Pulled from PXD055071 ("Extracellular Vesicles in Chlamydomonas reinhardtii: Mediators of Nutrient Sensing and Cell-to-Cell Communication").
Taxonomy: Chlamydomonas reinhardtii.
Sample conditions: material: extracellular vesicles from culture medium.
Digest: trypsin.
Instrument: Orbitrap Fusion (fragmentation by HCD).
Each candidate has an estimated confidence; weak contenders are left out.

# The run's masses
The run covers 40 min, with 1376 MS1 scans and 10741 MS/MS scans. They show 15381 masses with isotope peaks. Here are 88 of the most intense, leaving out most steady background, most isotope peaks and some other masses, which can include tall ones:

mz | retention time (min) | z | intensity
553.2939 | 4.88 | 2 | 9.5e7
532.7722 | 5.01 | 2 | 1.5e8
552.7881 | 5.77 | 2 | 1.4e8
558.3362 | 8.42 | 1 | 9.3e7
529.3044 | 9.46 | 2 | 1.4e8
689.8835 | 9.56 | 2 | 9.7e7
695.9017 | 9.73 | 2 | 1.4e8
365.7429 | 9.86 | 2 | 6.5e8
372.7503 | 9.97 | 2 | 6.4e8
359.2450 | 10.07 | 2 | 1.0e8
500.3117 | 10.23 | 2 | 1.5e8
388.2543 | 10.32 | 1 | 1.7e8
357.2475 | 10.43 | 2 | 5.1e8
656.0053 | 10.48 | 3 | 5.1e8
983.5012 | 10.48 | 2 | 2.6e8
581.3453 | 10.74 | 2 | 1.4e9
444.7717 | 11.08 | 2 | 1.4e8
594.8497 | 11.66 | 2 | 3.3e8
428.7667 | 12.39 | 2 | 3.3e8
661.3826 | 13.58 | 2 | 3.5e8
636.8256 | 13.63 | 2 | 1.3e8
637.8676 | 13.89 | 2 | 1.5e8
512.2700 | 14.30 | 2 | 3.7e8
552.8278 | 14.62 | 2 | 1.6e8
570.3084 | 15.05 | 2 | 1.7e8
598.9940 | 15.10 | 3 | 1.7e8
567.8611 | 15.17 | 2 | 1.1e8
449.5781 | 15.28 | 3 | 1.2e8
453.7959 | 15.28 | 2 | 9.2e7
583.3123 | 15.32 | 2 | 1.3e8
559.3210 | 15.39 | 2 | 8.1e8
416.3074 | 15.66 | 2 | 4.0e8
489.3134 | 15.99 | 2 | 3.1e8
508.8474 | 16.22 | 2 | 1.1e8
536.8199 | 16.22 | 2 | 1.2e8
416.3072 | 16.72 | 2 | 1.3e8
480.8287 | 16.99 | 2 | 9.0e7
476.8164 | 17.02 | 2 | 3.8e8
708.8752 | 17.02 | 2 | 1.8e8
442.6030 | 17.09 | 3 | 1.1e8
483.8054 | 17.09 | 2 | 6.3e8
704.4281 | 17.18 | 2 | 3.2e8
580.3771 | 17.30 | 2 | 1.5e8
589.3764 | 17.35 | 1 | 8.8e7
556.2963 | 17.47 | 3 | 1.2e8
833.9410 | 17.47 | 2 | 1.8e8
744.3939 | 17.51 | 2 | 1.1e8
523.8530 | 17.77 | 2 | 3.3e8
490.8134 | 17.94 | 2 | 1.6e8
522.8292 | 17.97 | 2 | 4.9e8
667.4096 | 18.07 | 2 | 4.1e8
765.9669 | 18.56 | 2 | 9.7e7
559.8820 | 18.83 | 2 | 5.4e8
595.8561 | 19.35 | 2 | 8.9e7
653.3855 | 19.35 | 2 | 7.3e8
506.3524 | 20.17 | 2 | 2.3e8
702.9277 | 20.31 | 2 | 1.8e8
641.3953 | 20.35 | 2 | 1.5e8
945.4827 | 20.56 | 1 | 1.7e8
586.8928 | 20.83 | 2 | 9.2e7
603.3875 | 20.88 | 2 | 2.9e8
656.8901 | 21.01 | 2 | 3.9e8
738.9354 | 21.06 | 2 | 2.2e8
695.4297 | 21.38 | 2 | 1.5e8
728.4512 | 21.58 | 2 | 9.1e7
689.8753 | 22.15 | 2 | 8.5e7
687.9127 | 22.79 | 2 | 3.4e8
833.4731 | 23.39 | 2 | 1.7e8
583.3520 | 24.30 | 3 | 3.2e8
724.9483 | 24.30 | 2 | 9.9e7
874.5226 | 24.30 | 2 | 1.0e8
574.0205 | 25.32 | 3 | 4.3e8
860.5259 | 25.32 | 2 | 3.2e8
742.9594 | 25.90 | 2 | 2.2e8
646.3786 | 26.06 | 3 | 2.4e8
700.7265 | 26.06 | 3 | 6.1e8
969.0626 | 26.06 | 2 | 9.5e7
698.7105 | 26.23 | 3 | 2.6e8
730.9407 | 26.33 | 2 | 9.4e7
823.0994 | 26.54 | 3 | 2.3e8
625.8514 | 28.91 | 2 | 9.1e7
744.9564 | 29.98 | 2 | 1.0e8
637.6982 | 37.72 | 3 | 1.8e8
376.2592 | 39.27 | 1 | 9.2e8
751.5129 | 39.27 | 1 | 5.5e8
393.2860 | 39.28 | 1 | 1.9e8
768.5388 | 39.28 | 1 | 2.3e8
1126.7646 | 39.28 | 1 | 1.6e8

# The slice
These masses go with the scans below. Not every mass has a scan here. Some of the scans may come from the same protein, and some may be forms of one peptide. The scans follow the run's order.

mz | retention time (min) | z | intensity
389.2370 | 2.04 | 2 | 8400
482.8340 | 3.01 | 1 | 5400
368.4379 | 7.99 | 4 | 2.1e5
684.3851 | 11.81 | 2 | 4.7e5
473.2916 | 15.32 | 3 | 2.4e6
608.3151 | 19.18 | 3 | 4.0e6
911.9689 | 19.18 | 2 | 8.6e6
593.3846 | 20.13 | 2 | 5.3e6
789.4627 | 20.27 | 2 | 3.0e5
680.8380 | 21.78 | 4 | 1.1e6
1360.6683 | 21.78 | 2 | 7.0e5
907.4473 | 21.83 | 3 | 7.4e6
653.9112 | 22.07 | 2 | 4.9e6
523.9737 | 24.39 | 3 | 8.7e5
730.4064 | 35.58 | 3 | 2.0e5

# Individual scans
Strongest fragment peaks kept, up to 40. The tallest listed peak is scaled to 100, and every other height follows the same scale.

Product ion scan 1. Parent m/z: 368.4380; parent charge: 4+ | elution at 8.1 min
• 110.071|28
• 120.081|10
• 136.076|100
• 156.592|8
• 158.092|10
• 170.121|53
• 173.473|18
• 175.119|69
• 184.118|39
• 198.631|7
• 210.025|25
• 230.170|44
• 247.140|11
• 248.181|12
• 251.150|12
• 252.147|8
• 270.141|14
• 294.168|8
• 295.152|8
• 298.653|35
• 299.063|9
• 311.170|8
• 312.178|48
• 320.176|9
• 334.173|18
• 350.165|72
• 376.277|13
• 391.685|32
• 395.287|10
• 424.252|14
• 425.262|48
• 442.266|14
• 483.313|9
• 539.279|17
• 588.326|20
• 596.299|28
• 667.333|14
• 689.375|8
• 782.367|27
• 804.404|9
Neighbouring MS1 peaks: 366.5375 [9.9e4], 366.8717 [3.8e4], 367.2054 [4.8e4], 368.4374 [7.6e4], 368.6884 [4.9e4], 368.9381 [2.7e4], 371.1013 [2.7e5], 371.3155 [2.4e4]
Candidates, best first:
1. (+229.16)-HGN(+0.98)GADTYLHR [99%]
Protein: RNA helicase (CHLRE_17g719000v5, A8JIJ1)
Fragment assignments: 175.119 (y1), 312.178 (y2), 156.592 (y2(2+)), 425.262 (y3), 588.326 (y4), 689.375 (y5), 804.404 (y6), 184.118 (b1(2+)), 424.252 (b2), 539.279 (b3), 270.141 (b3(2+)), 596.299 (b4), 298.653 (b4(2+)), 667.333 (b5), 334.173 (b5(2+)), 782.367 (b6), 391.685 (b6(2+)), 158.092 (y1-NH3), 294.168 (y2-H2O), 295.152 (y2-NH3), 251.150 (internal LH), 110.071 (immonium H), 136.076 (immonium Y), 230.170 (cleaved tag)

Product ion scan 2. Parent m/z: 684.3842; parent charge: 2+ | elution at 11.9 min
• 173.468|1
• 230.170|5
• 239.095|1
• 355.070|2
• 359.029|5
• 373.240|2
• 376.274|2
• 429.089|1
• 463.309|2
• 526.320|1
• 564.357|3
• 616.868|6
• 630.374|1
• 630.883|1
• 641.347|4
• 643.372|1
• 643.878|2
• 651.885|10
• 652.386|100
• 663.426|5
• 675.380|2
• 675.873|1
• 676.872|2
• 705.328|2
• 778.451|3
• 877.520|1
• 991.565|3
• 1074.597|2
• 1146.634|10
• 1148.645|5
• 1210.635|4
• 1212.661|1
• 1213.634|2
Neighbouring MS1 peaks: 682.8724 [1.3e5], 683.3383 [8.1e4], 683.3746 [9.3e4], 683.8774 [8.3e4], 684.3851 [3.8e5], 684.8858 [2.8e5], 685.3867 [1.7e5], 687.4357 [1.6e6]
Candidates, best first:
1. (+229.16)-M(+15.99)NVDVTSK(+229.16) [90%]
Protein: V-type proton ATPase subunit a (CHLRE_09g402500v5, A8J1K0)
Fragment assignments: 376.274 (y1), 463.309 (y2), 564.357 (y3), 663.426 (y4), 778.451 (y5), 877.520 (y6), 991.565 (y7), 526.320 (b3-CH4SO), 641.347 (b4-CH4SO), 652.386 (prec-CH4SO(2+)), 675.380 (prec-H2O(2+)), 675.873 (prec-NH3(2+)), 230.170 (cleaved tag)

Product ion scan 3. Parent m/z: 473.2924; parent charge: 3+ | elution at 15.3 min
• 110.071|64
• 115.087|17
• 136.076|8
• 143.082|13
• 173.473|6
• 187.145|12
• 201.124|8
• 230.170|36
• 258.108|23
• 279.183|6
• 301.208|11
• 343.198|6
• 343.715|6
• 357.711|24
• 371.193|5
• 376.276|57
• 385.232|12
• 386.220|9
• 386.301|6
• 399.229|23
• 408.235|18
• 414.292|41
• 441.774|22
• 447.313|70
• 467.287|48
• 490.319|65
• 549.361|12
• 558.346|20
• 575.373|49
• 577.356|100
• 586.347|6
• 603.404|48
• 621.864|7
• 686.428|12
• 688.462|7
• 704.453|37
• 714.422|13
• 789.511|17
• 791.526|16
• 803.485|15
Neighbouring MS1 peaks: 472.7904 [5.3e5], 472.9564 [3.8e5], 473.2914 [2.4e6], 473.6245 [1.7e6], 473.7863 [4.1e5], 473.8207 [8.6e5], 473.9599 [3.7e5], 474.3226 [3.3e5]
Candidates, best first:
1. (+229.16)-AIYHTLNK(+229.16) [99%]
Protein: V-type proton ATPase subunit a (CHLRE_09g402500v5, A8J1K0)
Fragment assignments: 376.276 (y1), 490.319 (y2), 603.404 (y3), 704.453 (y4), 301.208 (b1), 414.292 (b2), 577.356 (b3), 714.422 (b4), 357.711 (b4(2+)), 408.235 (b5(2+)), 399.229 (b5-H2O(2+)), 386.301 (a2), 549.361 (a3), 467.287 (prec-H2O(3+)), 110.071 (immonium H), 136.076 (immonium Y), 230.170 (cleaved tag)

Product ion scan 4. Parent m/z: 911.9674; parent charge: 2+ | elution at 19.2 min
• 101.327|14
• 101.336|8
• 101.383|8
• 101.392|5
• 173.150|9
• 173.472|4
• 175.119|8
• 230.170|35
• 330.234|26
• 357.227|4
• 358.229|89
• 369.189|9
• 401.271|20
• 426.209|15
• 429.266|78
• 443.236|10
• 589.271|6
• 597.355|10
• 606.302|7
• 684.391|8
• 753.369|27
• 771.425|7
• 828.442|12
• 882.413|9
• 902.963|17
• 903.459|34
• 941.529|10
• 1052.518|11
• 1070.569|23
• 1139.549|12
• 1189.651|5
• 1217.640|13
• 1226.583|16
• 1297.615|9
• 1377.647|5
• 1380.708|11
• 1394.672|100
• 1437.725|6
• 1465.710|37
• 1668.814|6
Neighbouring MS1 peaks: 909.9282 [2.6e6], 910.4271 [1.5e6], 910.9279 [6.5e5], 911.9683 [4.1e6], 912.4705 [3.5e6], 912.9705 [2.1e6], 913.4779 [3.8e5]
Candidates, best first:
1. (+229.16)-QAPASSGIEFYGPNR [99%]
Protein: a variant or close relative of Chlorophyll a-b binding protein of LHCII type I, chloroplastic (cabII-1, P14273)
Fragment assignments: 175.119 (y1), 443.236 (y4), 606.302 (y5), 753.369 (y6), 882.413 (y7), 1052.518 (y9), 1139.549 (y10), 1226.583 (y11), 1297.615 (y12), 1394.672 (y13), 1465.710 (y14), 358.229 (b1), 429.266 (b2), 597.355 (b4), 684.391 (b5), 771.425 (b6), 828.442 (b7), 941.529 (b8), 1070.569 (b9), 1217.640 (b10), 1380.708 (b11), 1437.725 (b12), 369.189 (y3-NH3), 426.209 (y4-NH3), 589.271 (y5-NH3), 1377.647 (y13-NH3), 330.234 (a1), 401.271 (a2), 1189.651 (a10), 902.963 (prec-H2O(2+)), 903.459 (prec-NH3(2+)), 230.170 (cleaved tag)

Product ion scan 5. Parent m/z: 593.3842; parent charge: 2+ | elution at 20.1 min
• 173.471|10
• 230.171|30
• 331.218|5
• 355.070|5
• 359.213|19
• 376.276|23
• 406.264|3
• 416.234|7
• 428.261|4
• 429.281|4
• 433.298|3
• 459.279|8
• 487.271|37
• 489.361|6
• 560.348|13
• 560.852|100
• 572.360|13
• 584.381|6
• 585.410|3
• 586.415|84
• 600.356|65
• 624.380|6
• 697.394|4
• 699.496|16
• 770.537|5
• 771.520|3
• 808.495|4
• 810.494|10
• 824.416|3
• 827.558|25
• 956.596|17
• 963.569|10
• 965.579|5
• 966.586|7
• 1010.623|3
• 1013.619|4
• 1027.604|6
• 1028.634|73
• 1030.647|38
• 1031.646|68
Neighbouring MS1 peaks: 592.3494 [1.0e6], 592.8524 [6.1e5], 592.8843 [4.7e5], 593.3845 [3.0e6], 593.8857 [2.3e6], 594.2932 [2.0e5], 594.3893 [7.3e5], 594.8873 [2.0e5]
Candidates, best first:
1. (+229.16)-EGALPLK(+229.16) [99%]
Protein: RNA helicase (CHLRE_17g719000v5, A8JIJ1)
Fragment assignments: 376.276 (y1), 489.361 (y2), 586.415 (y3), 699.496 (y4), 770.537 (y5), 827.558 (y6), 359.213 (b1), 416.234 (b2), 487.271 (b3), 600.356 (b4), 810.494 (b6), 331.218 (a1), 459.279 (a3), 572.360 (a4), 584.381 (prec-H2O(2+)), 230.171 (cleaved tag)

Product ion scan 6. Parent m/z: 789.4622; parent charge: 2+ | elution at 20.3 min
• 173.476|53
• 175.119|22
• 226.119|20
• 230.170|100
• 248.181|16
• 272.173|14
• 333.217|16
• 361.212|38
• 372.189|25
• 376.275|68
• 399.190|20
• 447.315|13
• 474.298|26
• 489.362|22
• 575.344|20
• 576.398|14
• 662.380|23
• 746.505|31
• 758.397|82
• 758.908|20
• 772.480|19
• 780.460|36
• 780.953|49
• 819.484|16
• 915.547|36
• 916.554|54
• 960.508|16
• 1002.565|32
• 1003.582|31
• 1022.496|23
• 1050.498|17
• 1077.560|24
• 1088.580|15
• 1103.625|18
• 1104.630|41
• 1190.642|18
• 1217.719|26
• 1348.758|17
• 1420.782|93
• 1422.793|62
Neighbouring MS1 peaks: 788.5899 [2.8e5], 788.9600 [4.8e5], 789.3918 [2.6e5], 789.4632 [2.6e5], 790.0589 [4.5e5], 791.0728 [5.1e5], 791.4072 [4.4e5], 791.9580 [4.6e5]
Candidates, best first:
1. (+229.16)-MLTSPNQSLK(+229.16) at M+1 [99%]
Protein: DNA-directed RNA polymerase subunit alpha (rpoA, Q8HUH2)
Fragment assignments: 376.275 (y1), 489.362 (y2), 576.398 (y3), 915.547 (y6), 1002.565 (y7), 1103.625 (y8), 361.212 (b1), 474.298 (b2), 575.344 (b3), 662.380 (b4), 1088.580 (b8), 333.217 (a1), 780.460 (prec-NH3(2+)), 230.170 (cleaved tag), 916.554 (y6+i), 1104.630 (y8+i)

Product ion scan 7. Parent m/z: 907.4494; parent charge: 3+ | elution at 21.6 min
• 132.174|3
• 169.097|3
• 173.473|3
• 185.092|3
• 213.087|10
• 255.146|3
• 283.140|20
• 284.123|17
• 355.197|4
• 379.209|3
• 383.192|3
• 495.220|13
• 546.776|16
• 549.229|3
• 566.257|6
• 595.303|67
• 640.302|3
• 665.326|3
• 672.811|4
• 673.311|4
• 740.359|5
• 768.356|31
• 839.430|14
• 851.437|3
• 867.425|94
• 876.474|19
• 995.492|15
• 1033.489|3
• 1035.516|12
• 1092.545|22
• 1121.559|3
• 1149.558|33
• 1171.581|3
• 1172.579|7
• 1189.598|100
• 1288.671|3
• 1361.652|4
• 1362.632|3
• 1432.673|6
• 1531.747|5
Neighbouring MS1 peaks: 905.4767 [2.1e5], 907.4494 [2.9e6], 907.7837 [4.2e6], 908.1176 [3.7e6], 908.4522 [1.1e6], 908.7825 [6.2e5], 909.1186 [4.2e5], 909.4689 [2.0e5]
Candidates, best first:
1. (+229.16)-YSC(+57.02)QVPANPDAVPPSGGSTQVFGR [99%]
Protein: Kazal-like domain-containing protein (CHLRE_14g632450v5, A0A2K3CYT0)
Fragment assignments: 379.209 (y3), 851.437 (y8), 995.492 (y10), 1092.545 (y11), 546.776 (y11(2+)), 1189.598 (y12), 595.303 (y12(2+)), 1288.671 (y13), 640.302 (b3), 768.356 (b4), 867.425 (b5), 1035.516 (b7), 1149.558 (b8), 1432.673 (b11), 1531.747 (b12), 1171.581 (y12-H2O), 1172.579 (y12-NH3), 740.359 (a4), 839.430 (a5), 1121.559 (a8), 169.097 (internal PA), 185.092 (internal PS), 213.087 (internal PD), 283.140 (internal PAN), 284.123 (internal PDA), 383.192 (internal PDAV), 495.220 (internal PANPD), 566.257 (internal PANPDA)

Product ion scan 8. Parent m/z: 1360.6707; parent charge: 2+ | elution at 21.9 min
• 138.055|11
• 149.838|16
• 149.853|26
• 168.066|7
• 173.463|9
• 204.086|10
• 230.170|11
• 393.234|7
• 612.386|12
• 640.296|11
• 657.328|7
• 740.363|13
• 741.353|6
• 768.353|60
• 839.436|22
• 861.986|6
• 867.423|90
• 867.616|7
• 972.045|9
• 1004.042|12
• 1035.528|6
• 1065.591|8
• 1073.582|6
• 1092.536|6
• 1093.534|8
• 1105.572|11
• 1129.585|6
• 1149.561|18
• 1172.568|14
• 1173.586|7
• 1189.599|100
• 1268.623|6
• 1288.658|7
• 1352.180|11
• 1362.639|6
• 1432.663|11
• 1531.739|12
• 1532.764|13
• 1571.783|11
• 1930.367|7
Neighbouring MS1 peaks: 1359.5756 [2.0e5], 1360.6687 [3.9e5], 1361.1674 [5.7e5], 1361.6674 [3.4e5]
The same neutral mass as scan 7, at another charge and at about the same time. The peaks in common include that scan's b5, b7, b8, b11, b12, y11, y12 and y13.
Candidates, best first:
1. (+229.16)-YSC(+57.02)QVPANPDAVPPSGGSTQVFGR [90%]
Protein: Kazal-like domain-containing protein (CHLRE_14g632450v5, A0A2K3CYT0)
Fragment assignments: 1092.536 (y11), 1189.599 (y12), 1288.658 (y13), 1571.783 (y16), 393.234 (b1), 640.296 (b3), 768.353 (b4), 867.423 (b5), 1035.528 (b7), 1149.561 (b8), 1432.663 (b11), 1531.739 (b12), 1172.568 (y12-NH3), 740.363 (a4), 230.170 (cleaved tag), 1093.534 (y11+i)

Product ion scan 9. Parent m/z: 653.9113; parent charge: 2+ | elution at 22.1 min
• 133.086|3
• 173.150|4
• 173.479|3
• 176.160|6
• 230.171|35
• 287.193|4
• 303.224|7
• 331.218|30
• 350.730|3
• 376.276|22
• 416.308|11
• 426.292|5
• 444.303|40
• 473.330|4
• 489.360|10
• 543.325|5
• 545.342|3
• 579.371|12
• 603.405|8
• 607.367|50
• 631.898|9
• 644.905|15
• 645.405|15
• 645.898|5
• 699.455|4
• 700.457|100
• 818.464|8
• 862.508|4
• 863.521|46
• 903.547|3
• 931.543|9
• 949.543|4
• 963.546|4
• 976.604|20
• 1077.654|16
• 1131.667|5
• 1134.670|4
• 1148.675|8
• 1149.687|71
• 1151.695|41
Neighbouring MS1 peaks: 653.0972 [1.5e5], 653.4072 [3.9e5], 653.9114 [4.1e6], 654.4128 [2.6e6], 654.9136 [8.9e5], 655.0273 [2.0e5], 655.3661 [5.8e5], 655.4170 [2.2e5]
Candidates, best first:
1. (+229.16)-TIYPNLK(+229.16) [99%]
Protein: DNA-directed RNA polymerase subunit alpha (rpoA, Q8HUH2)
Fragment assignments: 376.276 (y1), 489.360 (y2), 603.405 (y3), 700.457 (y4), 350.730 (y4(2+)), 863.521 (y5), 976.604 (y6), 331.218 (b1), 444.303 (b2), 607.367 (b3), 818.464 (b5), 931.543 (b6), 426.292 (b2-H2O), 303.224 (a1), 416.308 (a2), 579.371 (a3), 903.547 (a6), 644.905 (prec-H2O(2+)), 230.171 (cleaved tag), 645.405 (prec-H2O(2+)+i)

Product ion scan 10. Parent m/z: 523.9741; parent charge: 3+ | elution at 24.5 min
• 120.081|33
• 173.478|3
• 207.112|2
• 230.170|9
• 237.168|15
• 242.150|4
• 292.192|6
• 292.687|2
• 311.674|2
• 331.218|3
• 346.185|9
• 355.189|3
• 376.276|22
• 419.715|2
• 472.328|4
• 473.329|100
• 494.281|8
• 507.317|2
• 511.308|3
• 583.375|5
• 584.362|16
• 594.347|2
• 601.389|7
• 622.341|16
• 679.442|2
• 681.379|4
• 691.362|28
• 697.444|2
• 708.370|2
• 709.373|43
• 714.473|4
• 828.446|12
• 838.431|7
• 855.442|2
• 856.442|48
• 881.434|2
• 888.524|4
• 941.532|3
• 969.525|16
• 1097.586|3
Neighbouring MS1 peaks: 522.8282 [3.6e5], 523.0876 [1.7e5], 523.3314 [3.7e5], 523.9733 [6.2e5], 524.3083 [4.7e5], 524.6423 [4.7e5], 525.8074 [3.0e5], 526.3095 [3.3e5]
Candidates, best first:
1. (+229.16)-TYQSFLQPK(+229.16) [99%]
Protein: DNA-directed RNA polymerase subunit alpha (rpoA, Q8HUH2)
Fragment assignments: 376.276 (y1), 473.329 (y2), 237.168 (y2(2+)), 601.389 (y3), 714.473 (y4), 331.218 (b1), 494.281 (b2), 622.341 (b3), 709.373 (b4), 856.442 (b5), 969.525 (b6), 1097.586 (b7), 583.375 (y3-H2O), 584.362 (y3-NH3), 292.687 (y3-NH3(2+)), 697.444 (y4-NH3), 691.362 (b4-H2O), 838.431 (b5-H2O), 594.347 (a3), 681.379 (a4), 828.446 (a5), 941.532 (a6), 242.150 (internal LQ), 120.081 (immonium F), 230.170 (cleaved tag)

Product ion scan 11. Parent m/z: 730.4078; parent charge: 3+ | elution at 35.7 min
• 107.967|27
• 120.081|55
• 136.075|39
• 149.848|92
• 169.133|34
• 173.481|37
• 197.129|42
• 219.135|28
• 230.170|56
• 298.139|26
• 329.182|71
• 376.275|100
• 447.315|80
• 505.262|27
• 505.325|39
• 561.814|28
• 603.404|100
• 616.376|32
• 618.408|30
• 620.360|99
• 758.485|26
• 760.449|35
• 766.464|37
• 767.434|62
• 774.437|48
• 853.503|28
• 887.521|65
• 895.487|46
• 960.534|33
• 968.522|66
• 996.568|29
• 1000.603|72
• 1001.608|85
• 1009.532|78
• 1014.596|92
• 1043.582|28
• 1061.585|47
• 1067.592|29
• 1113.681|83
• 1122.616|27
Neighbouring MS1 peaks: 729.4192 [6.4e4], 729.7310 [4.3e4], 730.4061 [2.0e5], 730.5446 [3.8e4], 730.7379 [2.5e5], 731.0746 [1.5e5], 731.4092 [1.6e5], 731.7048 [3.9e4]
Candidates, best first:
1. (+229.16)-FTAAFQNIVDSYGVAK(+229.16) [99%]
Protein: V-type proton ATPase subunit a (CHLRE_09g402500v5, A8J1K0)
Fragment assignments: 376.275 (y1), 447.315 (y2), 603.404 (y4), 766.464 (y5), 853.503 (y6), 968.522 (y7), 1067.592 (y8), 620.360 (b4), 767.434 (b5), 895.487 (b6), 1009.532 (b7), 1122.616 (b8), 120.081 (immonium F), 136.075 (immonium Y), 230.170 (cleaved tag)

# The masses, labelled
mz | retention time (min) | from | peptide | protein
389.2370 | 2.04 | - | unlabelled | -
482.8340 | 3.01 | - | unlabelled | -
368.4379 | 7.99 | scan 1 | (+229.16)-HGN(+0.98)GADTYLHR | RNA helicase (A8JIJ1)
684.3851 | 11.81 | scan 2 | (+229.16)-M(+15.99)NVDVTSK(+229.16) | V-type proton ATPase subunit a (A8J1K0)
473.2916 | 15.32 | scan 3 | (+229.16)-AIYHTLNK(+229.16) | V-type proton ATPase subunit a (A8J1K0)
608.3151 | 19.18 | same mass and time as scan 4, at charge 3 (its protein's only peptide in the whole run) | (+229.16)-QAPASSGIEFYGPNR | a variant or close relative of cabII-1 (rests on one peptide)
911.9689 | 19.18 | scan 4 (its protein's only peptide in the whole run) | (+229.16)-QAPASSGIEFYGPNR | a variant or close relative of cabII-1 (rests on one peptide)
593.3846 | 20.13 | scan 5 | (+229.16)-EGALPLK(+229.16) | RNA helicase (A8JIJ1)
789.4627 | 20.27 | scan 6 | (+229.16)-MLTSPNQSLK(+229.16) at M+1 | rpoA
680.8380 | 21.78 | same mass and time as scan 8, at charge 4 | (+229.16)-YSC(+57.02)QVPANPDAVPPSGGSTQVFGR | Kazal-like domain-containing protein (A0A2K3CYT0)
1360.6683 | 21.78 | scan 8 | (+229.16)-YSC(+57.02)QVPANPDAVPPSGGSTQVFGR | Kazal-like domain-containing protein (A0A2K3CYT0)
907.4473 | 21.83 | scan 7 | (+229.16)-YSC(+57.02)QVPANPDAVPPSGGSTQVFGR | Kazal-like domain-containing protein (A0A2K3CYT0)
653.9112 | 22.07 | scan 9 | (+229.16)-TIYPNLK(+229.16) | rpoA
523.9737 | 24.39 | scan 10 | (+229.16)-TYQSFLQPK(+229.16) | rpoA
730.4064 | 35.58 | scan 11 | (+229.16)-FTAAFQNIVDSYGVAK(+229.16) | V-type proton ATPase subunit a (A8J1K0)

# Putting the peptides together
- Scans 1 and 5: 2 peptides of RNA helicase (CHLRE_17g719000v5, A8JIJ1). These scans cover residues 177-183 and 372-382 of its 435 residues.
- Scans 2, 3 and 11: 3 peptides of V-type proton ATPase subunit a (CHLRE_09g402500v5, A8J1K0). These scans cover residues 313-328 and 381-396 of its 862 residues.
- Scans 6, 9 and 10: 3 peptides of DNA-directed RNA polymerase subunit alpha (rpoA, Q8HUH2). These scans cover residues 2-8, 237-246 and 461-469 of its 550 residues.